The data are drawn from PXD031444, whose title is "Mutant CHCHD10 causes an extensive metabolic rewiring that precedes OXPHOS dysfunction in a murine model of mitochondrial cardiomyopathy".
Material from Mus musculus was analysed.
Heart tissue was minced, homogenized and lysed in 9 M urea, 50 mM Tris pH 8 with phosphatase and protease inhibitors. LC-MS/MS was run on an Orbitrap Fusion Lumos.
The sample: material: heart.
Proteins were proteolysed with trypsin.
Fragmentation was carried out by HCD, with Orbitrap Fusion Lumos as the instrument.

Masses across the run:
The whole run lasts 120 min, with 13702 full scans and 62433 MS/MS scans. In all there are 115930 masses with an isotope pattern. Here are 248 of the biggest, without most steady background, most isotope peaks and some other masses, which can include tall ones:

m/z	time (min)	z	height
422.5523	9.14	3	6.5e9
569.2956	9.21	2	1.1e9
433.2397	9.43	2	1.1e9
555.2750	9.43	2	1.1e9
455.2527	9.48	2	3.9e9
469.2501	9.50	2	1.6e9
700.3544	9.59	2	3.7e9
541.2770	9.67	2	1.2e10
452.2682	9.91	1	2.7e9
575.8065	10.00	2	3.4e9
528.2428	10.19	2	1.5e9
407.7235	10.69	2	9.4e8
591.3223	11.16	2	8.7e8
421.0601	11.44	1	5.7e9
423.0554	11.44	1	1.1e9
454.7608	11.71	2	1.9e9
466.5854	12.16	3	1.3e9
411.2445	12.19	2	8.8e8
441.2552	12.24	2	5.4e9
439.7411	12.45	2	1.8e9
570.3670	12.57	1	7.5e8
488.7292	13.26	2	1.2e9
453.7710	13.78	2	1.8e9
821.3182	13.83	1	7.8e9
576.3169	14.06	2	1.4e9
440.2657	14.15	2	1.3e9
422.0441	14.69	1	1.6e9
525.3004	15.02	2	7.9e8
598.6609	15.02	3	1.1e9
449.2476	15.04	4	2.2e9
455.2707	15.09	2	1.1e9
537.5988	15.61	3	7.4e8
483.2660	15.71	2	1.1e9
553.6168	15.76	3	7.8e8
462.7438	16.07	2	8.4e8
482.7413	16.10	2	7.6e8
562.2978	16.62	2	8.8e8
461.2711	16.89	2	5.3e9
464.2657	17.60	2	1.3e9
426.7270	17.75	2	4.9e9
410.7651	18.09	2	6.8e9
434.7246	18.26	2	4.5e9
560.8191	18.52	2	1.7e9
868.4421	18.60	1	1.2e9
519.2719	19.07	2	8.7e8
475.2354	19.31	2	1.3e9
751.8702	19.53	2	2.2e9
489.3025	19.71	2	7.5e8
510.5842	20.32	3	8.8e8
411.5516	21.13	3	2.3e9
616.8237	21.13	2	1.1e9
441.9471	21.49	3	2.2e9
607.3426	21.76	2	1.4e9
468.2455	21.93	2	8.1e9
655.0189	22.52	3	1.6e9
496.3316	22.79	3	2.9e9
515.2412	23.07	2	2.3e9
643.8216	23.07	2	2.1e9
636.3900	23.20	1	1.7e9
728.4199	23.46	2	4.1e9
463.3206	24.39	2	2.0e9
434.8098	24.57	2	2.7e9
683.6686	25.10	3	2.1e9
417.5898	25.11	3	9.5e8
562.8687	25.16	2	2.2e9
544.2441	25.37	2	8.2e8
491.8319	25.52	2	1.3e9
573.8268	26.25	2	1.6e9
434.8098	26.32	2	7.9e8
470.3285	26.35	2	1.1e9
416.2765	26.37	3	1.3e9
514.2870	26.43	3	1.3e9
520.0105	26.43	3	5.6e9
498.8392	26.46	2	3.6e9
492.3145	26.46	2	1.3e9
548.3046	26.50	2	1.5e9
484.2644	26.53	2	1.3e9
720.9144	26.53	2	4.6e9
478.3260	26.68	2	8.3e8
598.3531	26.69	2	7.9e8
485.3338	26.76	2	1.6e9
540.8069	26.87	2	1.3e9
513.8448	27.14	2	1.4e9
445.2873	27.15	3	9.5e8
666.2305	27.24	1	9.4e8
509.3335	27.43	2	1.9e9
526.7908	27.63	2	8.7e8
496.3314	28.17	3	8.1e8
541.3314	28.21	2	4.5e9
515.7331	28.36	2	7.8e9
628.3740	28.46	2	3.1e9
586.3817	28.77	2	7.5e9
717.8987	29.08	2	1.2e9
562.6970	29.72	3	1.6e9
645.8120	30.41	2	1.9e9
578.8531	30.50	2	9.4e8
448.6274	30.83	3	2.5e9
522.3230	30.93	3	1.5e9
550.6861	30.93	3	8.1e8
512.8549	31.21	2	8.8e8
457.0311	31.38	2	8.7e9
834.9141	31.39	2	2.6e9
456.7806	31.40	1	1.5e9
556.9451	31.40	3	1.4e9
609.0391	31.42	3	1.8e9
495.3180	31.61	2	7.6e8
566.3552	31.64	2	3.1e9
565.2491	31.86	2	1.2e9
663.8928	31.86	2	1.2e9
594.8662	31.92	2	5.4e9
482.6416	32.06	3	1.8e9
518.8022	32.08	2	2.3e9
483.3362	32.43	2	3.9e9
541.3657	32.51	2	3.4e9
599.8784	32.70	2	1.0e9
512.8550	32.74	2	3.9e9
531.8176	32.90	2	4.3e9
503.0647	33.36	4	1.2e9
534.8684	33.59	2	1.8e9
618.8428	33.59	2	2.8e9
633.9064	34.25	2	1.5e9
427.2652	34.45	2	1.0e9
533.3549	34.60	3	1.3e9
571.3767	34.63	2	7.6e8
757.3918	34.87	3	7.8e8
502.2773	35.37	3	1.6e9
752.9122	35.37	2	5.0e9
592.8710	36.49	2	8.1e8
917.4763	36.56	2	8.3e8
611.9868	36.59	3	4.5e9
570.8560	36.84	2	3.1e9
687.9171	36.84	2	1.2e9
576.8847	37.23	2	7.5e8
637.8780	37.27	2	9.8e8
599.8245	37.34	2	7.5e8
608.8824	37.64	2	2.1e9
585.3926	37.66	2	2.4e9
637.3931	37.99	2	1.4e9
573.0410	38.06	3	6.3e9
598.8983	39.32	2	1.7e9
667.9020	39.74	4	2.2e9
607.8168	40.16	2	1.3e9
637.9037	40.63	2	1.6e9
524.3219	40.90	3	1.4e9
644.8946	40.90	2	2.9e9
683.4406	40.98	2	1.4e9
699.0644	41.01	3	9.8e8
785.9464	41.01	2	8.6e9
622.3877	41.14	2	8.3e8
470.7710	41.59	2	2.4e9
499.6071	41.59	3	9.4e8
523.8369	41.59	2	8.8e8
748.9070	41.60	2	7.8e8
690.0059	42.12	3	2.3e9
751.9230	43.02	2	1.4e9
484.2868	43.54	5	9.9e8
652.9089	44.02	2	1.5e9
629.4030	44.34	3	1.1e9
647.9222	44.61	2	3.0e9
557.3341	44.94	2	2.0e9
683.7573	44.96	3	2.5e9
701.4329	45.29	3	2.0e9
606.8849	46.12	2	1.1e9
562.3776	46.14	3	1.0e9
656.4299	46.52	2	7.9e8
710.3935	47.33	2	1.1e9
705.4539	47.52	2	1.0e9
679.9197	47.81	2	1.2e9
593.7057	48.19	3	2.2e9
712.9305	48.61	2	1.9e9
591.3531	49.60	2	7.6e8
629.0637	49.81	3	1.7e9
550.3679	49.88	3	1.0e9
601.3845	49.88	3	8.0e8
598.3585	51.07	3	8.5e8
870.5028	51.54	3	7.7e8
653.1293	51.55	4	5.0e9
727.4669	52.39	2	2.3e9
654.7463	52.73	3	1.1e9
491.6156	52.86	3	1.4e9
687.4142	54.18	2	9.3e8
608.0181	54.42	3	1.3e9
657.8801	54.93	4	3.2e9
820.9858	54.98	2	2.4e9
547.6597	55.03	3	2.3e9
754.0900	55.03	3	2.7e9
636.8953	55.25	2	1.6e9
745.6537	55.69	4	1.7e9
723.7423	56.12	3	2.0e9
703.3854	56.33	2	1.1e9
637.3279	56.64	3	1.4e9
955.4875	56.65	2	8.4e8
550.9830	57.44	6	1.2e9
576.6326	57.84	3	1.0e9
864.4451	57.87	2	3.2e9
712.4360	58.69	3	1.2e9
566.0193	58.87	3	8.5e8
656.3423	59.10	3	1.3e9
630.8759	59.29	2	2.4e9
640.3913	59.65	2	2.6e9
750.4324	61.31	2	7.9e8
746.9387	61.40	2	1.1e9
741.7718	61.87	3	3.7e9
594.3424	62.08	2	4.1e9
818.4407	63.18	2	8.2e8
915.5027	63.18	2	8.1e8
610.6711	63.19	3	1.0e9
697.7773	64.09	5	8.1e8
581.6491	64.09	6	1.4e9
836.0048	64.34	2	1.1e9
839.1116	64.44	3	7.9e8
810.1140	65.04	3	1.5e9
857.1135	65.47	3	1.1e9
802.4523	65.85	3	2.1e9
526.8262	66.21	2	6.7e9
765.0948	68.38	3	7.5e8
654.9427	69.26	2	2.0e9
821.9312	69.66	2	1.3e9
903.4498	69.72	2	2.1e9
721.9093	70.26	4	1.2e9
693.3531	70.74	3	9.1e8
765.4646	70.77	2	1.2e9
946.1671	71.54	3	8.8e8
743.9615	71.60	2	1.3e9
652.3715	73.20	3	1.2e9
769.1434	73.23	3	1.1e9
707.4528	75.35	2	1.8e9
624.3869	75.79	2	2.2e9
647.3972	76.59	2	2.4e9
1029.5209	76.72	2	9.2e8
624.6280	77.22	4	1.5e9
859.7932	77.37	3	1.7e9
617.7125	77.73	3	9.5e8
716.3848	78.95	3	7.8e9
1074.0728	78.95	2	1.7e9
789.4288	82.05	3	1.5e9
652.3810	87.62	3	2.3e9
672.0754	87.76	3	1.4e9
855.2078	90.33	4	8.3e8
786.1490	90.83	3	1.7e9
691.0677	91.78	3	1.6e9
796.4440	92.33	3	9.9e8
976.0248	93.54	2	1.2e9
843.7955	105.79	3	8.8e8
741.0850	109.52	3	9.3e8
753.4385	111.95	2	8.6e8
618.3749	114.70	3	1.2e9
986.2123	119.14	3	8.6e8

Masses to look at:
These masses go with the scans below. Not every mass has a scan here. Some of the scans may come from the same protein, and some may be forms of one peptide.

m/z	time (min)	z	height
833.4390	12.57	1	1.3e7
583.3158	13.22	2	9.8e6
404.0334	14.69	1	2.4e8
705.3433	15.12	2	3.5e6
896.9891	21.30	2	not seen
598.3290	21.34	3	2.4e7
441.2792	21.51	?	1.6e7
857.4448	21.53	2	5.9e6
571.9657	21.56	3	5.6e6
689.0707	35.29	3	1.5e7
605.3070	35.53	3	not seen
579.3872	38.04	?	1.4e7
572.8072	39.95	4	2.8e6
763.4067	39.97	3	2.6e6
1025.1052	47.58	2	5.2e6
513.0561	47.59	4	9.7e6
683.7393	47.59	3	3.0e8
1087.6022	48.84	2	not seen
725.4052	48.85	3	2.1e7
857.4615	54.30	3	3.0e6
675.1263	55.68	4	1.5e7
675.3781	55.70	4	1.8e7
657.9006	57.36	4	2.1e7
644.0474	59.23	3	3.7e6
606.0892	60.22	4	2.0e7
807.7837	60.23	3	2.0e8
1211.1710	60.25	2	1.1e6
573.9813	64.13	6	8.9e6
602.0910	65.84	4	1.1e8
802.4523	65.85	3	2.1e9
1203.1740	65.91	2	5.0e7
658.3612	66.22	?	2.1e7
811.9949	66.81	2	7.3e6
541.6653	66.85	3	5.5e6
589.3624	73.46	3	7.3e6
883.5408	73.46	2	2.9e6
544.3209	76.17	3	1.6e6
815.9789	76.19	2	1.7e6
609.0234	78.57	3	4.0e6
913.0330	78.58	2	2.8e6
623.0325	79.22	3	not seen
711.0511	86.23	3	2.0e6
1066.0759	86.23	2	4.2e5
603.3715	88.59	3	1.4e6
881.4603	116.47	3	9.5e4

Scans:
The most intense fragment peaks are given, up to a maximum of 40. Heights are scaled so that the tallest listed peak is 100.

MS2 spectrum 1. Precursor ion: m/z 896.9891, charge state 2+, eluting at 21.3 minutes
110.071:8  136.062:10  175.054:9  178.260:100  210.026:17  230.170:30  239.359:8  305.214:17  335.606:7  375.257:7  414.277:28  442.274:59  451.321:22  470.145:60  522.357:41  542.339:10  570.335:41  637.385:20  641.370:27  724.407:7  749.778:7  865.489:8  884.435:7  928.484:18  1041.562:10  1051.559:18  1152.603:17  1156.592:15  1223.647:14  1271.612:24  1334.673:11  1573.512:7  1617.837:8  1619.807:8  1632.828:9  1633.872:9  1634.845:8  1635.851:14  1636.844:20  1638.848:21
ID: (+304.21)-HQATGELDDAK(+304.21)
How sure: high
Peak annotations: imm H = 110.07, cleaved tag = 305.21, a1 = 414.28, b1 = 442.27, y1 = 451.32, y2 = 522.36, a2 = 542.34, b2 = 570.34, y3 = 637.39, b3 = 641.37, b4-H2O = 724.41, y5 = 865.49, b6 = 928.48, b7 = 1041.56, y7 = 1051.56, y8 = 1152.60, b8 = 1156.59, y9 = 1223.65, b9 = 1271.61, y10-NH3 = 1334.67

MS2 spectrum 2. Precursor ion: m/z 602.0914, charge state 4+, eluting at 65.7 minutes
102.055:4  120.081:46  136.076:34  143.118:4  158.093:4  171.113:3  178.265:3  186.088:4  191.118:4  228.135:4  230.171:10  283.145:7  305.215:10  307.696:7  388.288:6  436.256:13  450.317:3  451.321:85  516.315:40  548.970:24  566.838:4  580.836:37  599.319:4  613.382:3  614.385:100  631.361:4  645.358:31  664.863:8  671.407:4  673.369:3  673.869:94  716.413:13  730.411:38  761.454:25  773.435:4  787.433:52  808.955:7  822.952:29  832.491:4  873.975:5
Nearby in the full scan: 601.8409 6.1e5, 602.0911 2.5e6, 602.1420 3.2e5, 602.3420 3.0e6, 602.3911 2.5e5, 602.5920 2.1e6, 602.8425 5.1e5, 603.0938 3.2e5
ID: (+304.21)-MYK(+304.21)EEGLNAFYK(+304.21)
How sure: high
Peak annotations: imm E = 102.06, imm F = 120.08, imm Y = 136.08, internal-GL-CO = 143.12, internal-NA-CO = 158.09, internal-GL = 171.11, internal-NA = 186.09, internal-LN = 228.14, cleaved tag = 305.22, y2^2 = 307.70, b1 = 436.26, y1 = 451.32, b3^2 = 516.32, b4^2 = 580.84, b2 = 599.32, y2 = 614.39, b5^2 = 645.36, b6-H2O^2 = 664.86, b6^2 = 673.87, b7^2 = 730.41, y3 = 761.45, b8^2 = 787.43, b9^2 = 822.95, y4 = 832.49

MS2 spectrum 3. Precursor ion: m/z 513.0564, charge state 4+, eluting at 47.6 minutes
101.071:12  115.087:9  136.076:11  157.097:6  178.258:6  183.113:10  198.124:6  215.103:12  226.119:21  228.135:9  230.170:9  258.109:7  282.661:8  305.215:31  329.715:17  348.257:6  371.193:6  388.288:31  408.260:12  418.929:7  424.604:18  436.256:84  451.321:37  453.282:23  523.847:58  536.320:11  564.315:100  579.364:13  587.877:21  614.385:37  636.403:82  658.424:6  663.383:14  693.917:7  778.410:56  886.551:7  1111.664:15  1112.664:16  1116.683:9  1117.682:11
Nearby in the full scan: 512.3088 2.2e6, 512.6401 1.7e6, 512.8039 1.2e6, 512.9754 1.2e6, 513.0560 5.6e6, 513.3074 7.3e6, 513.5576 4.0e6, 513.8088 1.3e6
ID: (+304.21)-MQVDPQK(+304.21)YK(+304.21)
How sure: high
Peak annotations: imm Q = 101.07, imm Y = 136.08, internal-PQ-CO = 198.12, internal-VD = 215.10, internal-PQ = 226.12, internal-QV = 228.14, cleaved tag = 305.22, a1 = 408.26, y5^3 = 424.60, b1 = 436.26, y1 = 451.32, y3^2 = 523.85, a2 = 536.32, b2 = 564.32, y4-NH3^2 = 579.36, y4^2 = 587.88, y2 = 614.39, y5^2 = 636.40, internal-PQK(+304.21) = 658.42, b3 = 663.38, y6^2 = 693.92, b4 = 778.41

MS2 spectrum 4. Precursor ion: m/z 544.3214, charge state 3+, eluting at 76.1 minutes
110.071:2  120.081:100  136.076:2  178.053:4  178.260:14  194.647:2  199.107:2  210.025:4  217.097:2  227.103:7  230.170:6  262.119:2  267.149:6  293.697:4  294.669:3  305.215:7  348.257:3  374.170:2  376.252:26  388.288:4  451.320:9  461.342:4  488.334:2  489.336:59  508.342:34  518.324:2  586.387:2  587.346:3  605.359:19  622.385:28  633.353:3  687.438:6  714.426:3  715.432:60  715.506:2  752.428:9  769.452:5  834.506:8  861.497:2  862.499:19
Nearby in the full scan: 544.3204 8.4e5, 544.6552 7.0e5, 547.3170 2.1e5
ID: (+304.21)-ALPEFFNGK(+304.21)
How sure: high
Peak annotations: imm F = 120.08, internal-PE-CO = 199.11, internal-PE = 227.10, internal-FN = 262.12, cleaved tag = 305.22, a1 = 348.26, internal-PEF = 374.17, b1 = 376.25, y1 = 451.32, a2 = 461.34, b2 = 489.34, y2 = 508.34, b3 = 586.39, y3-NH3 = 605.36, y3 = 622.39, a4 = 687.44, b4 = 715.43, y4-NH3 = 752.43, y4 = 769.45, a5 = 834.51, b5 = 862.50

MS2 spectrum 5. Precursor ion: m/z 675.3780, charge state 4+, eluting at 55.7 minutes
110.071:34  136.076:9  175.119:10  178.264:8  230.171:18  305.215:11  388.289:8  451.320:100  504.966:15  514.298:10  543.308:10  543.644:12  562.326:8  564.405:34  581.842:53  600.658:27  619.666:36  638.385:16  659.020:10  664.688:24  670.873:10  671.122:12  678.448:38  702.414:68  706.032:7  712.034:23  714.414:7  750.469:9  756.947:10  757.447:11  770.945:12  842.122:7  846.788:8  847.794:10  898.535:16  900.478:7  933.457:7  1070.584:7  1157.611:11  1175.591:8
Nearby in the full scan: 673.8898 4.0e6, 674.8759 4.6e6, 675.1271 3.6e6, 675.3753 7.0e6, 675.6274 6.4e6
ID: (+304.21)-FK(+304.21)YDIAGHSGDGYNIK(+304.21) isolated at M+1
How sure: high
Peak annotations: imm H = 110.07, imm Y = 136.08, cleaved tag = 305.22, y1 = 451.32, b8^3 = 514.30, b9^3 = 543.31, b9^3 M+1 = 543.64, y2 = 564.41, b4^2 = 581.84, b11^3 = 600.66, b12^3 = 619.67, b5^2 = 638.39, precursor-NH3^4 = 670.87, precursor-NH3^4 M+1 = 671.12, y3 = 678.45, b7^2 = 702.41, b14^3 = 712.03, b8^2 = 770.95, y5 = 898.54, b11^2 = 900.48, y7 = 1070.58, y8 = 1157.61

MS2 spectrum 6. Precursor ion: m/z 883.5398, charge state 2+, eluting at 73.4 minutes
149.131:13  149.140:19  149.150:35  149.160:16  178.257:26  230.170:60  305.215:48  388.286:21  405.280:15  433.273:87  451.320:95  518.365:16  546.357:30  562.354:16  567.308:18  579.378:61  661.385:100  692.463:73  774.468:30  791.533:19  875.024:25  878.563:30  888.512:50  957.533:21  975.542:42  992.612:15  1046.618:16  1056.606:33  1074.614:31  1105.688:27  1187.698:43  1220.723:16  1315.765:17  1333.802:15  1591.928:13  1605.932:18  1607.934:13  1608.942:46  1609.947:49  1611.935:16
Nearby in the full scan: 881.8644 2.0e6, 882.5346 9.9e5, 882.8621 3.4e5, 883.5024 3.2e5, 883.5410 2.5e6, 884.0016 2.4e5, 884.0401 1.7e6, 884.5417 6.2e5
ID: (+304.21)-QIDLNSVLQK(+304.21)
How sure: high
Peak annotations: cleaved tag = 305.22, a1 = 405.28, b1 = 433.27, y1 = 451.32, a2 = 518.37, b2 = 546.36, y2-NH3 = 562.35, y2 = 579.38, b3 = 661.39, y3 = 692.46, b4 = 774.47, y4 = 791.53, precursor-NH3^2 = 875.02, y5 = 878.56, b5 = 888.51, b6-H2O = 957.53, b6 = 975.54, y6 = 992.61, a7 = 1046.62, b7-H2O = 1056.61, b7 = 1074.61, y7 = 1105.69, b8 = 1187.70, y8 = 1220.72, b9 = 1315.77, y9 = 1333.80

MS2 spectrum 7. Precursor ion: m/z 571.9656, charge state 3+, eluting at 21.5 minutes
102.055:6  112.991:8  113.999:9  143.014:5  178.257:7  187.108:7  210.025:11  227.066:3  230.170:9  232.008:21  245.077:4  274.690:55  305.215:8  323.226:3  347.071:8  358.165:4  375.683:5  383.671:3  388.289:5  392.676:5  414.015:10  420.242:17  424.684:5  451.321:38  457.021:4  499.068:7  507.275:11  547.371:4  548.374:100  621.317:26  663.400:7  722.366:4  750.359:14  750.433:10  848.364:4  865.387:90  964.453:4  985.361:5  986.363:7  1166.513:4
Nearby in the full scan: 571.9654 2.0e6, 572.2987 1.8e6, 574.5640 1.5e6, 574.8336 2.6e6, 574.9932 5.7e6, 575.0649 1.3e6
ID: (+304.21)-DSNEDVSDPK(+304.21)
How sure: high
Peak annotations: imm E = 102.06, internal-VS = 187.11, internal-ED-H2O = 227.07, internal-ED = 245.08, y2^2 = 274.69, cleaved tag = 305.22, b1 = 420.24, y1 = 451.32, b2 = 507.28, y2 = 548.37, b3 = 621.32, y3 = 663.40, a4 = 722.37, b4 = 750.36, y4 = 750.43, b5-NH3 = 848.36, b5 = 865.39, b6 = 964.45, b8 = 1166.51

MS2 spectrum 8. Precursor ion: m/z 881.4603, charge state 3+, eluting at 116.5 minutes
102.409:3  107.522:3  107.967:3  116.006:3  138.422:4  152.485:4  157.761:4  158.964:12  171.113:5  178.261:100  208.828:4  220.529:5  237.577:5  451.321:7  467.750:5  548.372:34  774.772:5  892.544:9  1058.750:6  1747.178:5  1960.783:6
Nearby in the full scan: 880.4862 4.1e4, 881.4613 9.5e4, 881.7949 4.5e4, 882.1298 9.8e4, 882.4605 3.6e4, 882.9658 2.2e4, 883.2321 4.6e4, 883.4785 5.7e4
ID: unassigned

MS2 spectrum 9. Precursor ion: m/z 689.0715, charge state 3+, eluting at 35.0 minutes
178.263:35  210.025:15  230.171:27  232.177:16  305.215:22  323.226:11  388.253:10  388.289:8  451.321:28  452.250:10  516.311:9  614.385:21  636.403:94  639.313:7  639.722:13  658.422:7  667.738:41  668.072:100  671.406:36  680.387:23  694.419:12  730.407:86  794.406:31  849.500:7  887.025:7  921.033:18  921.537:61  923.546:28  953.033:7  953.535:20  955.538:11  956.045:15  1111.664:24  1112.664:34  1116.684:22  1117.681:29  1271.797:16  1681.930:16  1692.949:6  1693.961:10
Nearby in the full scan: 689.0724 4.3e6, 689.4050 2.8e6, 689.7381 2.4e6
Compared with scan 3, the neutral mass is about 16.00 Da heavier. Recurring here: that scan's y1, y2 and y5^2. Moved by the same mass: that scan's b1 to 452.25, b4 to 794.41.
ID: (+304.21)-M(+15.99)QVDPQK(+304.21)YK(+304.21)
How sure: high
Peak annotations: cleaved tag = 305.22, y1 = 451.32, b1 = 452.25, b2-CH4SO = 516.31, y2 = 614.39, y5^2 = 636.40, internal-PQK(+304.21) = 658.42, precursor-CH4SO^3 = 667.74, b4-CH4SO = 730.41, b4 = 794.41, y5 = 1271.80

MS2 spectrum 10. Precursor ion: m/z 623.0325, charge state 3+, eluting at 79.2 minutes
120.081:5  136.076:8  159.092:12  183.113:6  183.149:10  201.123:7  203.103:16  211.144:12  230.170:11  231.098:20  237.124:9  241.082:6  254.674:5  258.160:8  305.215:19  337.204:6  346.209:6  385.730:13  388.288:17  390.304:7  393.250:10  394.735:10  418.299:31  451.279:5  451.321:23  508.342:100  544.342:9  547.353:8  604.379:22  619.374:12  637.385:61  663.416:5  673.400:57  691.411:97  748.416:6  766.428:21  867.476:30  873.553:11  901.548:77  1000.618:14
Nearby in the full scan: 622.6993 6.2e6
ID: (+304.21)-IWSPLVTEEGK(+304.21)
How sure: high
Peak annotations: imm W = 159.09, internal-VT-H2O = 183.11, internal-PL-CO = 183.15, internal-VT = 201.12, internal-TE-CO = 203.10, internal-PL = 211.14, internal-TE = 231.10, y2^2 = 254.67, cleaved tag = 305.22, a1 = 390.30, b1 = 418.30, y1 = 451.32, y2 = 508.34, b2 = 604.38, y3-H2O = 619.37, y3 = 637.39, a3 = 663.42, b3-H2O = 673.40, b3 = 691.41, y4-H2O = 748.42, y4 = 766.43, y5 = 867.48, a5 = 873.55, b5 = 901.55, b6 = 1000.62

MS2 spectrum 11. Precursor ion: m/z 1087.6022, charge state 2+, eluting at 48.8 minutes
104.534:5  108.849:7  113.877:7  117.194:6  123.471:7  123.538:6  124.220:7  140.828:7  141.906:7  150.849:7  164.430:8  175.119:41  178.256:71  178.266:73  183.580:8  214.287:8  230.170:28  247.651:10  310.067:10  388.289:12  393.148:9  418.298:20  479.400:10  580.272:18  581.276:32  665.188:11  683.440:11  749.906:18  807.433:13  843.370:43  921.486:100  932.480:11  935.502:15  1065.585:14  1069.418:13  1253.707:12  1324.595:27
ID: (+304.21)-IK(+304.21)GC(+57.02)ADNMTLTVSR
How sure: fairly high
Peak annotations: y1 = 175.12, b1 = 418.30, b8^2 = 749.91, y7 = 807.43, y8 = 921.49, b6 = 1253.71, y12 = 1324.60

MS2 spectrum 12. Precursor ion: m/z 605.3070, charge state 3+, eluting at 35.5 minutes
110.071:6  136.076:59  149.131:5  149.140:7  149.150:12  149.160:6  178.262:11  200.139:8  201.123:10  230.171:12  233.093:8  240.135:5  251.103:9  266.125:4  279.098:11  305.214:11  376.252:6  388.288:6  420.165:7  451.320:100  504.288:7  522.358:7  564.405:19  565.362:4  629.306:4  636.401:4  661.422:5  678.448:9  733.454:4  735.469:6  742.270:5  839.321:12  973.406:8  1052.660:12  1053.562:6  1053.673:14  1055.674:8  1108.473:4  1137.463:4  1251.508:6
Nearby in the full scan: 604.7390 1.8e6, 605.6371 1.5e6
ID: YDIAGHSGDGYNIK(+304.21)
How sure: fairly high
Peak annotations: imm H = 110.07, imm Y = 136.08, a2 = 251.10, internal-AGH = 266.13, b2 = 279.10, cleaved tag = 305.21, y1 = 451.32, y2 = 564.41, y3-NH3 = 661.42, y3 = 678.45, b10 = 973.41, y7-NH3 = 1053.56

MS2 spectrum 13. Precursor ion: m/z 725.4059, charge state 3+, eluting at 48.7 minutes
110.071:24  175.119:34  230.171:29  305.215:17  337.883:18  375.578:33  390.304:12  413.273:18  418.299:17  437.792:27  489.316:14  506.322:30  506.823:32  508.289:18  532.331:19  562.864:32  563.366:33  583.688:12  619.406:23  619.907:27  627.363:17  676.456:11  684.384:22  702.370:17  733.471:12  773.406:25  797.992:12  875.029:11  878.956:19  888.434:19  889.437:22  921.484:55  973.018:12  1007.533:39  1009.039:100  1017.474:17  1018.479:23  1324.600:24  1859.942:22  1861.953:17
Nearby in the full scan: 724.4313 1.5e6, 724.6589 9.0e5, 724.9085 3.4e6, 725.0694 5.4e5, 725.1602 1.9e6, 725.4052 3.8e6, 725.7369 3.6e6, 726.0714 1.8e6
Same neutral mass as scan 11, at another charge and at about the same time. Recurring here: that scan's b1, y1, y8 and y12.
ID: (+304.21)-IK(+304.21)GC(+57.02)ADNMTLTVSR
How sure: fairly high
Peak annotations: y1 = 175.12, cleaved tag = 305.22, a1 = 390.30, b1 = 418.30, b6^2 = 627.36, b7^2 = 684.38, y13^2 = 878.96, y8 = 921.48, y12 = 1324.60
Probable second peptide in the scan: (+304.21)-K(+304.21)HHLIINEATLEDAGHYAVR (4+), giving y4 = 508.29, y6 = 702.37, y7 = 773.41, y8 = 888.43, y9 = 1017.47

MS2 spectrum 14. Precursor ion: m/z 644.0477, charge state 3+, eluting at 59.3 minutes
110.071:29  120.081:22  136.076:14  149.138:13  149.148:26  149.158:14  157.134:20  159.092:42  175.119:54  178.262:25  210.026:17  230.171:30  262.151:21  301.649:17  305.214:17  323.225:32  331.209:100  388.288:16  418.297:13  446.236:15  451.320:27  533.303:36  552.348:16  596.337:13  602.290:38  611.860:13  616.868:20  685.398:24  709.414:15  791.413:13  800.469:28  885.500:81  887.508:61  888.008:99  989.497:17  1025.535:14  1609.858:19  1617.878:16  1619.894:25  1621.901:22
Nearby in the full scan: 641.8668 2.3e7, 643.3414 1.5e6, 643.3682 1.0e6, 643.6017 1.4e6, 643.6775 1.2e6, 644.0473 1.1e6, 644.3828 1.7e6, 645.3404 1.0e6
ID: (+304.21)-GFSITLK(+304.21)EDGVR
How sure: fairly high
Peak annotations: imm F = 120.08, y1 = 175.12, cleaved tag = 305.21, y3 = 331.21, y4 = 446.24, b3 = 596.34, b9^2 = 800.47

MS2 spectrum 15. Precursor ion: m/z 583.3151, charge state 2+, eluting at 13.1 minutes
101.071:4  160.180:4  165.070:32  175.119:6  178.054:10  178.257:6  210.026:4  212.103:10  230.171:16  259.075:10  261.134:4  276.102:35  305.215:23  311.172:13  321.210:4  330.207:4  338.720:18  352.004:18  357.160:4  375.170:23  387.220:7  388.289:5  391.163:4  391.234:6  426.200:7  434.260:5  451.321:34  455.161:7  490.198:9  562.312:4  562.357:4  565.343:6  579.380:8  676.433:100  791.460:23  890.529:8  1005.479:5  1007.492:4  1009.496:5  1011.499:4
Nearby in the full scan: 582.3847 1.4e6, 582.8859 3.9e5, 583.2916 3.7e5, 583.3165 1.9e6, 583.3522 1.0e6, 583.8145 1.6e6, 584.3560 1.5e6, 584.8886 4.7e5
ID: M(+15.99)QVDPQK(+304.21)
How sure: high
Peak annotations: imm Q = 101.07, b2-CH4SO = 212.10, b2-NH3 = 259.08, b2 = 276.10, cleaved tag = 305.22, b3-CH4SO = 311.17, b3-H2O = 357.16, b3 = 375.17, b4-CH4SO = 426.20, y1 = 451.32, b4 = 490.20, y2-NH3 = 562.36, y2 = 579.38, y3 = 676.43, y4 = 791.46, y5 = 890.53

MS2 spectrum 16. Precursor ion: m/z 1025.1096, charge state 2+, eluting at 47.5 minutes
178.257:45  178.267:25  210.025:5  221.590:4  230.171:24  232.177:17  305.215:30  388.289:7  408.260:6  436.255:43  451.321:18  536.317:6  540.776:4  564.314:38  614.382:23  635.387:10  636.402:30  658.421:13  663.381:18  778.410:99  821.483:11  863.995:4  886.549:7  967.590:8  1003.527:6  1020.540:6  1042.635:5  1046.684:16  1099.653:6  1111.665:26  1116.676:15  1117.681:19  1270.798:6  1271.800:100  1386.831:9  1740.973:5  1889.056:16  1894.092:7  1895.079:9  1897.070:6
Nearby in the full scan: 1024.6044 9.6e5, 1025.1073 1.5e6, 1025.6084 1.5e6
The same neutral mass as scan 3, at another charge and at about the same time. Recurring here: scan 3's b1, b2, b3, b4, y1, y2 and y5^2.
ID: (+304.21)-MQVDPQK(+304.21)YK(+304.21)
How sure: high
Peak annotations: cleaved tag = 305.22, a1 = 408.26, b1 = 436.26, y1 = 451.32, a2 = 536.32, b2 = 564.31, y2 = 614.38, a3 = 635.39, y5^2 = 636.40, internal-PQK(+304.21) = 658.42, b3 = 663.38, b4 = 778.41, internal-PQK(+304.21)Y = 821.48, b6 = 1003.53, y3 = 1046.68, y5 = 1271.80, y6 = 1386.83

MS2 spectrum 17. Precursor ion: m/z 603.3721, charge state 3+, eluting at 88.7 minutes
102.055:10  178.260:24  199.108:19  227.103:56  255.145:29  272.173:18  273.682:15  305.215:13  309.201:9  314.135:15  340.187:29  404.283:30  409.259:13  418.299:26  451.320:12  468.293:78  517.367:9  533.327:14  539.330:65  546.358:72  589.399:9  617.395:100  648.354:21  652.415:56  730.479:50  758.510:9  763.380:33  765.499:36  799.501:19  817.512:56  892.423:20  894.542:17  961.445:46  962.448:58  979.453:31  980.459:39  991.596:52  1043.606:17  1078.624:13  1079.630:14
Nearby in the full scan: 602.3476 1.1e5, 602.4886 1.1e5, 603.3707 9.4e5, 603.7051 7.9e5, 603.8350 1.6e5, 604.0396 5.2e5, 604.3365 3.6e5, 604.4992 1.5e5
ID: (+304.21)-LQALSPELLAPVPR
How sure: high
Peak annotations: imm E = 102.06, internal-PE-CO = 199.11, internal-PE = 227.10, y2-NH3 = 255.15, y2 = 272.17, cleaved tag = 305.22, internal-SPE = 314.14, internal-PEL = 340.19, b1 = 418.30, y4 = 468.29, y5 = 539.33, b2 = 546.36, a3 = 589.40, b3 = 617.40, y6 = 652.42, b4 = 730.48, y7 = 765.50, b5-H2O = 799.50, b5 = 817.51, y8 = 894.54, y9 = 991.60, b7 = 1043.61, y10 = 1078.62, y10 M+1 = 1079.63

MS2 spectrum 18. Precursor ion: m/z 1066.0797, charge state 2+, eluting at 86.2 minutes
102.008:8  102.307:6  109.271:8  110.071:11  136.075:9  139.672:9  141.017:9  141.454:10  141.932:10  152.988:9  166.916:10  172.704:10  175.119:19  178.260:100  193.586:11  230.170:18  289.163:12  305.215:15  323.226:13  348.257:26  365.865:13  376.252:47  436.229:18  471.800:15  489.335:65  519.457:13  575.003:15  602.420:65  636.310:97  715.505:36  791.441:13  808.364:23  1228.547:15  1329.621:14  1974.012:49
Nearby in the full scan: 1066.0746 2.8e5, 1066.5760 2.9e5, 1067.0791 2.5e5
ID: (+304.21)-ALLISTGYSLGDAEFNR
How sure: fairly high
Peak annotations: imm Y = 136.08, y1 = 175.12, y2 = 289.16, cleaved tag = 305.22, a1 = 348.26, b1 = 376.25, y3 = 436.23, b2 = 489.34, b3 = 602.42, y5 = 636.31, b4 = 715.51, y7 = 808.36, y11 = 1228.55, y12 = 1329.62

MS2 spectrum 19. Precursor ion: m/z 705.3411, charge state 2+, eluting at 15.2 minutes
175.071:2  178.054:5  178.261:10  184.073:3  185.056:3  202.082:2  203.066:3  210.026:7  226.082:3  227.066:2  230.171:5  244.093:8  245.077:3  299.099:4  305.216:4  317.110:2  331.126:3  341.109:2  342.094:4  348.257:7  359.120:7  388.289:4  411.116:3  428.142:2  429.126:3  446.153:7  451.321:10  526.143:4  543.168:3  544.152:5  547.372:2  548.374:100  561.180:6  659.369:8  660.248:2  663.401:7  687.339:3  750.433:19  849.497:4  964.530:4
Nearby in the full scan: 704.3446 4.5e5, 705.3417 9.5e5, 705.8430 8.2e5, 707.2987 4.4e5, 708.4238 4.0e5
Relative to scan 7, this peptide measures about 304.21 Da lighter. Recurring here: that scan's y1, y2, y3 and y4. Moved by the same mass: that scan's b2 to 203.07, b3 to 317.11, b4 to 446.15, b5 to 561.18, b6 to 660.25.
ID: DSNEDVSDPK(+304.21)
How sure: high
Peak annotations: a2 = 175.07, internal-SN-H2O = 184.07, b2-H2O = 185.06, internal-SN = 202.08, b2 = 203.07, internal-NE-H2O = 226.08, internal-ED-H2O = 227.07, internal-NE = 244.09, internal-ED = 245.08, b3-H2O = 299.10, cleaved tag = 305.22, b3 = 317.11, internal-SNE = 331.13, internal-NED-H2O = 341.11, internal-NED = 359.12, b4-H2O = 428.14, b4-NH3 = 429.13, b4 = 446.15, y1 = 451.32, b5-H2O = 543.17, b5-NH3 = 544.15, y2 = 548.37, b5 = 561.18, b6 = 660.25, y3 = 663.40, y4 = 750.43, y5 = 849.50, y6 = 964.53

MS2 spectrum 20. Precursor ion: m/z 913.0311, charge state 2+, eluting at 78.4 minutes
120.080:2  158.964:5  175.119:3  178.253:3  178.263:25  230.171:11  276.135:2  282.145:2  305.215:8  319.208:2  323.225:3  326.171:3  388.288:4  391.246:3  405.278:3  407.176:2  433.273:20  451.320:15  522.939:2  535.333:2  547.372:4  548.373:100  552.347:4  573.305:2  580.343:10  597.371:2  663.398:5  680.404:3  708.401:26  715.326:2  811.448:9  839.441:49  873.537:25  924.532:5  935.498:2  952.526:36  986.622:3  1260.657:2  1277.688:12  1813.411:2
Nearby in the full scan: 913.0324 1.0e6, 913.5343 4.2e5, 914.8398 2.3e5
ID: (+304.21)-QFQMIPLDPK(+304.21)
How sure: high
Peak annotations: imm F = 120.08, internal-FQ = 276.14, cleaved tag = 305.22, internal-PLD = 326.17, a1 = 405.28, internal-FQM = 407.18, b1 = 433.27, y1 = 451.32, y2 = 548.37, a2 = 552.35, b2 = 580.34, y3 = 663.40, a3 = 680.40, b3 = 708.40, a4 = 811.45, b4 = 839.44, y5 = 873.54, a5 = 924.53, b5-NH3 = 935.50, b5 = 952.53, y6 = 986.62, b8-NH3 = 1260.66, b8 = 1277.69

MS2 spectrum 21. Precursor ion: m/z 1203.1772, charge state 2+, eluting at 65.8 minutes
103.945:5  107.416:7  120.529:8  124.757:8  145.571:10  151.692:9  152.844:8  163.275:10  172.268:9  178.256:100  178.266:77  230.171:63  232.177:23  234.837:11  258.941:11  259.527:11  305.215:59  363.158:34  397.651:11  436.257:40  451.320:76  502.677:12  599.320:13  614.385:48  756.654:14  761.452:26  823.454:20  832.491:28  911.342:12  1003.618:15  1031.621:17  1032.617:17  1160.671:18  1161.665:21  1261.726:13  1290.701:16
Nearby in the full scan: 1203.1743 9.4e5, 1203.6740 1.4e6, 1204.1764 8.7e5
The same neutral mass as scan 2, in a different charge state and at about the same time. Recurring here: scan 2's b1, b2, y1, y2, y3 and y4.
ID: (+304.21)-MYK(+304.21)EEGLNAFYK(+304.21)
How sure: high
Peak annotations: cleaved tag = 305.22, b1 = 436.26, y1 = 451.32, b2 = 599.32, y2 = 614.39, y3 = 761.45, y4 = 832.49, a3 = 1003.62, b3 = 1031.62, b3 M+1 = 1032.62, b4 = 1160.67, b4 M+1 = 1161.67

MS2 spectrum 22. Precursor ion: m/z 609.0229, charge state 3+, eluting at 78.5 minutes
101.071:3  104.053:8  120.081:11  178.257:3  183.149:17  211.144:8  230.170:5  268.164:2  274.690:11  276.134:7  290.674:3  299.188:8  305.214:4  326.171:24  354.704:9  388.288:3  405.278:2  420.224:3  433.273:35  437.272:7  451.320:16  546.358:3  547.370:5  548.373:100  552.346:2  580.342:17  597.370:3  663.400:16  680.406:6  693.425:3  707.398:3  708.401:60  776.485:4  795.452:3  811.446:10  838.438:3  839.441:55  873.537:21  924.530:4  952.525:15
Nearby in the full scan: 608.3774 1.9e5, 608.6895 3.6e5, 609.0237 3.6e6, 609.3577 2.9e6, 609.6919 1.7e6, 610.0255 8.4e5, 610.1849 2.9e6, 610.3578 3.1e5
The same neutral mass as scan 20, in a different charge state and at about the same time. Shared peaks include that scan's b2, b3, b4, b5, y1, y2, y3 and y5.
ID: (+304.21)-QFQMIPLDPK(+304.21)
How sure: high
Peak annotations: imm Q = 101.07, imm M = 104.05, imm F = 120.08, internal-IP-CO = 183.15, internal-IP = 211.14, y2^2 = 274.69, internal-FQ = 276.13, cleaved tag = 305.21, internal-PLD = 326.17, a1 = 405.28, b1 = 433.27, y5^2 = 437.27, y1 = 451.32, y2 = 548.37, a2 = 552.35, b2 = 580.34, y3 = 663.40, a3 = 680.41, b3 = 708.40, y4 = 776.49, a4 = 811.45, b4 = 839.44, y5 = 873.54, a5 = 924.53, b5 = 952.53

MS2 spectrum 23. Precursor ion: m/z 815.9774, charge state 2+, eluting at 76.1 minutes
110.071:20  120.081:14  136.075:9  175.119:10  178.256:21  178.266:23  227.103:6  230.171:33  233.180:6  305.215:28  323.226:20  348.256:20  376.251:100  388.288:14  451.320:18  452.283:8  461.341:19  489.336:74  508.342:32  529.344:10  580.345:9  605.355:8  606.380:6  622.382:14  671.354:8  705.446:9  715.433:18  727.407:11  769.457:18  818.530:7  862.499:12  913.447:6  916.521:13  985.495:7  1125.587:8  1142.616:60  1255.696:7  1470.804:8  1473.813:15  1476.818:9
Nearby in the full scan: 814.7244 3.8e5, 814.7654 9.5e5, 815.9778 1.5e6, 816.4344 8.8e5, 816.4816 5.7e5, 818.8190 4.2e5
The same neutral mass as scan 4, at another charge and at about the same time. Recurring here: that scan's b1, b2, b4, b5, y1, y2, y3 and y4.
ID: (+304.21)-ALPEFFNGK(+304.21)
How sure: high
Peak annotations: imm F = 120.08, internal-PE = 227.10, cleaved tag = 305.22, a1 = 348.26, b1 = 376.25, y1 = 451.32, a2 = 461.34, b2 = 489.34, y2 = 508.34, y3-NH3 = 605.36, y3 = 622.38, b4 = 715.43, y4 = 769.46, b5 = 862.50, y5 = 916.52, y7-NH3 = 1125.59, y7 = 1142.62, y8 = 1255.70

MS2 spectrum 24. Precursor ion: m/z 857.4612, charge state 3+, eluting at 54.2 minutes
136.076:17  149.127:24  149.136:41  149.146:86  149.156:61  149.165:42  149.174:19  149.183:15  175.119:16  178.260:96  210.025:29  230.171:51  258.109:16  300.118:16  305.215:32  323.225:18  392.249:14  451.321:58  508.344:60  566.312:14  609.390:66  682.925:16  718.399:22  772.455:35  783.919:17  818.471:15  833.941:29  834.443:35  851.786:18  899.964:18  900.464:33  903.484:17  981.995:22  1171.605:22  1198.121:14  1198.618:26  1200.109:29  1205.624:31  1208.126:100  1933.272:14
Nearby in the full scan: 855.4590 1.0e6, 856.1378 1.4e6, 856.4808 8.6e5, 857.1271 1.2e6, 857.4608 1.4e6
ID: (+304.21)-SSSLRQPSVTSMTMYTGK(+304.21) isolated at M+1
How sure: medium
Other candidates: (+304.21)-SSSLRQ(+0.98)PSVTSMTMYTGK(+304.21) - very low
Peak annotations (best match): imm Y = 136.08, cleaved tag = 305.22, b1 = 392.25, y1 = 451.32, y2 = 508.34, b3 = 566.31, y3 = 609.39, y4 = 772.46, b5-NH3 = 818.47, b13^2 = 833.94, b13^2 M+1 = 834.44

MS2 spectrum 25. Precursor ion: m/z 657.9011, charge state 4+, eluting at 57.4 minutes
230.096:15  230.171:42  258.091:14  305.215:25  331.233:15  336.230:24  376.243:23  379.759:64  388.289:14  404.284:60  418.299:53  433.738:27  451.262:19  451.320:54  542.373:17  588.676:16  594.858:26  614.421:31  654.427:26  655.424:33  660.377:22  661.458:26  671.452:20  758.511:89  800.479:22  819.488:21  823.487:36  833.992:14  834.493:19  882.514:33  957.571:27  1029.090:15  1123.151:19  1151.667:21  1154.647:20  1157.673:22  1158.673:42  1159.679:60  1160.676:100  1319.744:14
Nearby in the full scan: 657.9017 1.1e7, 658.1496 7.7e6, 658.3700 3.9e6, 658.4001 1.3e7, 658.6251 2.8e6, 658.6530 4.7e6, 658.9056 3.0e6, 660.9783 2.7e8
ID: (+304.21)-LPRPPPPEMPESLK(+304.21)K(+304.21)
How sure: high
Peak annotations: cleaved tag = 305.22, b3^2 = 336.23, b4-NH3^2 = 376.24, b1 = 418.30, y1 = 451.32, y4^2 = 542.37, y10^3 = 588.68, b8^2 = 594.86, b3-NH3 = 654.43, y6^2 = 655.42, b9^2 = 660.38, b3 = 671.45, y9^2 = 833.99, y9^2 M+1 = 834.49, y10^2 = 882.51, b9 = 1319.74

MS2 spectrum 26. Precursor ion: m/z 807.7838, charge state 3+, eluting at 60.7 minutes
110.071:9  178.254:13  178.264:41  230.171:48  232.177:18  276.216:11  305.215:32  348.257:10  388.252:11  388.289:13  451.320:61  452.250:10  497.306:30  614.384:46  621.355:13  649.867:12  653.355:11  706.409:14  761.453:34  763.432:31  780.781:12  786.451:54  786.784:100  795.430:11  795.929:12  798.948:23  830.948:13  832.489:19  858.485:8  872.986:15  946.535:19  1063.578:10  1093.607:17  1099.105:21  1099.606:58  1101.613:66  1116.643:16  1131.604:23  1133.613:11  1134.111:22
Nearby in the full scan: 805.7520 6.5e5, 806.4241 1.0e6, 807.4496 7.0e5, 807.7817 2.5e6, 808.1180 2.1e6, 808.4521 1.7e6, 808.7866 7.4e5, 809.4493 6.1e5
Compared with scan 21, this peptide measures about 15.99 Da heavier. Shared peaks include scan 21's y1, y2, y3 and y4. Shifted by that mass: scan 21's b1 to 452.25.
ID: (+304.21)-M(+15.99)YK(+304.21)EEGLNAFYK(+304.21)
How sure: high
Peak annotations: cleaved tag = 305.22, y1 = 451.32, b1 = 452.25, y2 = 614.38, b5^2 = 653.36, y3 = 761.45, precursor-CH4SO^3 = 786.45, precursor-CH4SO^3 M+1 = 786.78, b8^2 = 795.43, b8^2 M+1 = 795.93, b9^2 = 830.95, y4 = 832.49, y5 = 946.54, y7-NH3 = 1099.61, y7 = 1116.64

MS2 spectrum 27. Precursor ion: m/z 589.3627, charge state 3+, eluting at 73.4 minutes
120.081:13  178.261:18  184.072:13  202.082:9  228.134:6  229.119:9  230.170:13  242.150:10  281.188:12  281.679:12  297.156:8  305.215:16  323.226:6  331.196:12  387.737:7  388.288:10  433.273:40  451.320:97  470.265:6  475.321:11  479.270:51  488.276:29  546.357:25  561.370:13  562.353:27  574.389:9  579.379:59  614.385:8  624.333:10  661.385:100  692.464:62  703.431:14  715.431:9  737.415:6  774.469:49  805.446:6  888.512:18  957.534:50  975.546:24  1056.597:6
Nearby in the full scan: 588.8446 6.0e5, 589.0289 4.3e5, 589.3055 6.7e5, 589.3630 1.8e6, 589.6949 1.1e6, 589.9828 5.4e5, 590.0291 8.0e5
The same neutral mass as scan 6, at another charge and at about the same time. The peaks in common include scan 6's b2, b3, b4, b5, b6, y1, y2 and y3.
ID: (+304.21)-QIDLNSVLQK(+304.21)
How sure: high
Peak annotations: internal-NS-H2O = 184.07, internal-NS = 202.08, internal-LN = 228.13, internal-ID = 229.12, internal-LQ = 242.15, y2-NH3^2 = 281.68, cleaved tag = 305.22, b1 = 433.27, y1 = 451.32, b2 = 546.36, y2-H2O = 561.37, y2-NH3 = 562.35, y2 = 579.38, b3 = 661.39, y3 = 692.46, b4 = 774.47, b5 = 888.51, b6-H2O = 957.53, b6 = 975.55, b7-H2O = 1056.60

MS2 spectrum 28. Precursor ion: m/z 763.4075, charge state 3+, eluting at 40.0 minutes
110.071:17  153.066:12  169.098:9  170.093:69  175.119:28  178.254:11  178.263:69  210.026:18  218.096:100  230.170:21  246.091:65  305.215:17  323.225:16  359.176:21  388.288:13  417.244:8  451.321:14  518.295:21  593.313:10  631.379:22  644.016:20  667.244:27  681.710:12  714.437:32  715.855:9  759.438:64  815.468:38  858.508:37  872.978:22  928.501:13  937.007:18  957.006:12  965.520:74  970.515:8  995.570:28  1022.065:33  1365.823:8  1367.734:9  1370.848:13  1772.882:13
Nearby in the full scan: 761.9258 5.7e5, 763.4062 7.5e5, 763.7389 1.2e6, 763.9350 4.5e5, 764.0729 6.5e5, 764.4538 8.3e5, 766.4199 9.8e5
ID: NMIGQDSDK(+304.21)HVQITIER
How sure: high
Peak annotations: imm H = 110.07, y1 = 175.12, a2 = 218.10, b2 = 246.09, cleaved tag = 305.22, b3 = 359.18, y3 = 417.24, y4 = 518.30, y5 = 631.38, y14^3 = 644.02, y15^3 = 681.71, y9^2 = 714.44, b10^2 = 715.86, y6 = 759.44, y11^2 = 815.47, y7 = 858.51, y12^2 = 872.98, y13-NH3^2 = 928.50, y13^2 = 937.01, y14-NH3^2 = 957.01, y14^2 = 965.52, y8 = 995.57, y15^2 = 1022.07

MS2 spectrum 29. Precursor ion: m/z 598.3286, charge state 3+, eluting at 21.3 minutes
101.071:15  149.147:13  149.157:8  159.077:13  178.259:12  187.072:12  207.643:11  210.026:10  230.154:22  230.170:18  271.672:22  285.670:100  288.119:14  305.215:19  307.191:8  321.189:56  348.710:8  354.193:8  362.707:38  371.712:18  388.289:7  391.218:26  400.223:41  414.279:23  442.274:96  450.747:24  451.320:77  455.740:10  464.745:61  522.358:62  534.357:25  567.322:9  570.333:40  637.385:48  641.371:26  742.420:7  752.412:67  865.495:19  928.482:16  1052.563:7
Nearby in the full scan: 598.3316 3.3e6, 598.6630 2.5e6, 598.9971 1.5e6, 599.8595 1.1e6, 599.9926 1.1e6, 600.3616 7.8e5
Same neutral mass as scan 1, in a different charge state and at about the same time. The peaks in common include that scan's b1, b2, b3, b6, y1, y2, y3 and y5.
ID: (+304.21)-HQATGELDDAK(+304.21)
How sure: high
Peak annotations: imm Q = 101.07, internal-TG = 159.08, internal-GE = 187.07, b2^2 = 285.67, internal-TGE = 288.12, cleaved tag = 305.22, b3^2 = 321.19, b4-H2O^2 = 362.71, b4^2 = 371.71, b5-H2O^2 = 391.22, b5^2 = 400.22, a1 = 414.28, b1 = 442.27, y1 = 451.32, b6-H2O^2 = 455.74, b6^2 = 464.75, y2 = 522.36, b2 = 570.33, y3 = 637.39, b3 = 641.37, b4 = 742.42, y4 = 752.41, y5 = 865.50, b6 = 928.48

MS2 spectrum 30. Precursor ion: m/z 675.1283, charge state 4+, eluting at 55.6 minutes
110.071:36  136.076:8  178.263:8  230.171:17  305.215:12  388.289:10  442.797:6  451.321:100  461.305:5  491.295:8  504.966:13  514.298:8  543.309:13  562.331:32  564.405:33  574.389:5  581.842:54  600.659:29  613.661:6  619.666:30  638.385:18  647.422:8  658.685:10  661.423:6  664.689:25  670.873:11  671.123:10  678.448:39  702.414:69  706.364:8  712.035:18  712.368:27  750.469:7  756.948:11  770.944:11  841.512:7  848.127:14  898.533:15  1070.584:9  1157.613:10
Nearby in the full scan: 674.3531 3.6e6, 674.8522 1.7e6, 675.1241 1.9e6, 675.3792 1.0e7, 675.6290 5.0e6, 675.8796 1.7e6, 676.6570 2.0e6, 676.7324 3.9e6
Relative to scan 12, the neutral mass is about 883.58 Da heavier. The peaks in common include that scan's y1, y2 and y3.
ID: (+304.21)-FK(+304.21)YDIAGHSGDGYNIK(+304.21)
How sure: high
Peak annotations: imm H = 110.07, imm Y = 136.08, cleaved tag = 305.22, b2^2 = 442.80, y1 = 451.32, b8^3 = 514.30, b9^3 = 543.31, y2 = 564.41, b4^2 = 581.84, b11^3 = 600.66, b12^3 = 619.67, b5^2 = 638.39, y3-NH3 = 661.42, precursor-NH3^4 = 670.87, precursor-NH3^4 M+1 = 671.12, y3 = 678.45, b7^2 = 702.41, b14^3 = 712.04, b14^3 M+1 = 712.37, b8^2 = 770.94, y4 = 841.51, y5 = 898.53, y7 = 1070.58, y8 = 1157.61

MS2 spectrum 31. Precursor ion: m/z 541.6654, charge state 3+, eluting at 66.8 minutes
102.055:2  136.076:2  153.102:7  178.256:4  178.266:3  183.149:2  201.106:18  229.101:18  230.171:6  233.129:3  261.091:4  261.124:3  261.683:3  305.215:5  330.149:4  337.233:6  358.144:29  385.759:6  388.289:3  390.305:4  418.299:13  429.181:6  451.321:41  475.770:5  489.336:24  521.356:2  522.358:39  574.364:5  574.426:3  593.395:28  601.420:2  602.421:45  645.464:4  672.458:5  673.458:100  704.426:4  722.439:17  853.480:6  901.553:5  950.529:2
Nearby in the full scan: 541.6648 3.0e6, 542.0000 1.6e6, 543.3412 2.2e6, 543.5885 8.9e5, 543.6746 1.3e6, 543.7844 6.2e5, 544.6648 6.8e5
ID: (+304.21)-IALAPMEAAK(+304.21)
How sure: high
Peak annotations: imm E = 102.06, internal-PM-CO = 201.11, internal-PM = 229.10, internal-ME = 261.09, y2^2 = 261.68, cleaved tag = 305.22, internal-PME = 358.14, a1 = 390.31, b1 = 418.30, internal-APME = 429.18, y1 = 451.32, y6^2 = 475.77, b2 = 489.34, y2 = 522.36, a3 = 574.43, y3 = 593.40, b3 = 602.42, a4 = 645.46, b4 = 673.46, y4-H2O = 704.43, y4 = 722.44, y5 = 853.48, b6 = 901.55, y6 = 950.53

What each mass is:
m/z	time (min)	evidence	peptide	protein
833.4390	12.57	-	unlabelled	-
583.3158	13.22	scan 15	M(+15.99)QVDPQK(+304.21)	Slc25a3
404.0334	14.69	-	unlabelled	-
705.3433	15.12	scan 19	DSNEDVSDPK(+304.21)	Vwa8
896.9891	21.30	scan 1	(+304.21)-HQATGELDDAK(+304.21)	Vwa8
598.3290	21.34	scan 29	(+304.21)-HQATGELDDAK(+304.21)	Vwa8
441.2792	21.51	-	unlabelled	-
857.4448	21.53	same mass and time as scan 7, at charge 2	(+304.21)-DSNEDVSDPK(+304.21)	Vwa8
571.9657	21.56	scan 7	(+304.21)-DSNEDVSDPK(+304.21)	Vwa8
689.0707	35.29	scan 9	(+304.21)-M(+15.99)QVDPQK(+304.21)YK(+304.21)	Slc25a3
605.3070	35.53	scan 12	YDIAGHSGDGYNIK(+304.21)	Vwa8
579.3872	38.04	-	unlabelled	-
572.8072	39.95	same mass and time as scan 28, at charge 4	NMIGQDSDK(+304.21)HVQITIER	Vwa8
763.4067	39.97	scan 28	NMIGQDSDK(+304.21)HVQITIER	Vwa8
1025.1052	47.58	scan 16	(+304.21)-MQVDPQK(+304.21)YK(+304.21)	Slc25a3
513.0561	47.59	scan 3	(+304.21)-MQVDPQK(+304.21)YK(+304.21)	Slc25a3
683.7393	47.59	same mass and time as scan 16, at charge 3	(+304.21)-MQVDPQK(+304.21)YK(+304.21)	Slc25a3
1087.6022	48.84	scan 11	(+304.21)-IK(+304.21)GC(+57.02)ADNMTLTVSR	Pdlim1
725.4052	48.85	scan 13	(+304.21)-IK(+304.21)GC(+57.02)ADNMTLTVSR	Pdlim1
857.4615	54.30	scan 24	(+304.21)-SSSLRQPSVTSMTMYTGK(+304.21) isolated at M+1 (uncertain)	Vwa8
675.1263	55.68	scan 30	(+304.21)-FK(+304.21)YDIAGHSGDGYNIK(+304.21)	Vwa8
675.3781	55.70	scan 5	(+304.21)-FK(+304.21)YDIAGHSGDGYNIK(+304.21) isolated at M+1	Vwa8
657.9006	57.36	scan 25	(+304.21)-LPRPPPPEMPESLK(+304.21)K(+304.21)	Slc25a3
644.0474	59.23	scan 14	(+304.21)-GFSITLK(+304.21)EDGVR	Slc25a3
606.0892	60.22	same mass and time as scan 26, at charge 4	(+304.21)-M(+15.99)YK(+304.21)EEGLNAFYK(+304.21)	Slc25a3
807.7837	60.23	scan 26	(+304.21)-M(+15.99)YK(+304.21)EEGLNAFYK(+304.21)	Slc25a3
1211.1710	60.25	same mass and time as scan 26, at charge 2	(+304.21)-M(+15.99)YK(+304.21)EEGLNAFYK(+304.21)	Slc25a3
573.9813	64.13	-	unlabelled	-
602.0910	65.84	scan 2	(+304.21)-MYK(+304.21)EEGLNAFYK(+304.21)	Slc25a3
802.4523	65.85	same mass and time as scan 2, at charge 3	(+304.21)-MYK(+304.21)EEGLNAFYK(+304.21)	Slc25a3
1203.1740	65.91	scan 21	(+304.21)-MYK(+304.21)EEGLNAFYK(+304.21)	Slc25a3
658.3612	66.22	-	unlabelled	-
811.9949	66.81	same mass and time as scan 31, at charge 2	(+304.21)-IALAPMEAAK(+304.21)	Slc25a3
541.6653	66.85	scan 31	(+304.21)-IALAPMEAAK(+304.21)	Slc25a3
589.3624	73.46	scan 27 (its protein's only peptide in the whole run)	(+304.21)-QIDLNSVLQK(+304.21)	Rnaset2b (rests on one peptide)
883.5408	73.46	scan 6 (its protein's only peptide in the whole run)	(+304.21)-QIDLNSVLQK(+304.21)	Rnaset2b (rests on one peptide)
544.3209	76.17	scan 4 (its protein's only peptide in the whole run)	(+304.21)-ALPEFFNGK(+304.21)	Smarcc1 (or a close relative) (rests on one peptide)
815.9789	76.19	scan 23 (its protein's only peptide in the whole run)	(+304.21)-ALPEFFNGK(+304.21)	Smarcc1 (or a close relative) (rests on one peptide)
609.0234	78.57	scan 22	(+304.21)-QFQMIPLDPK(+304.21)	a variant or close relative of Thbs1
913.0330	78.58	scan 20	(+304.21)-QFQMIPLDPK(+304.21)	a variant or close relative of Thbs1
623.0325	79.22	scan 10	(+304.21)-IWSPLVTEEGK(+304.21)	Pdlim1
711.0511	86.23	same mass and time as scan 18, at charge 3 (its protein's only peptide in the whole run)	(+304.21)-ALLISTGYSLGDAEFNR	Actn4 (rests on one peptide)
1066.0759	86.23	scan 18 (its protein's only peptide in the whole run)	(+304.21)-ALLISTGYSLGDAEFNR	Actn4 (rests on one peptide)
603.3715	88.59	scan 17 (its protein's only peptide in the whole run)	(+304.21)-LQALSPELLAPVPR	Lrg1 (rests on one peptide)
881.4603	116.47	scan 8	unlabelled	-

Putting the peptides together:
- Scans 1, 5, 7, 12, 19, 24, 28, 29 and 30: 6 peptides of von Willebrand factor A domain-containing protein 8 (Vwa8, Q8CC88). These scans cover residues 1387-1404, 1526-1552, 1673-1683 and 1756-1771 of its 1905 residues.
- Scans 2, 3, 9, 14, 15, 16, 21, 25, 26 and 31: 6 peptides of Solute carrier family 25 member 3 (Slc25a3, Q8VEM8). These scans cover residues 88-96, 101-112, 173-182, 202-213 and 337-351 of its 357 residues.
- Scans 10, 11 and 13: 2 peptides of PDZ and LIM domain protein 1 (Pdlim1, O70400). These scans cover residues 70-83 and 88-98 of its 327 residues.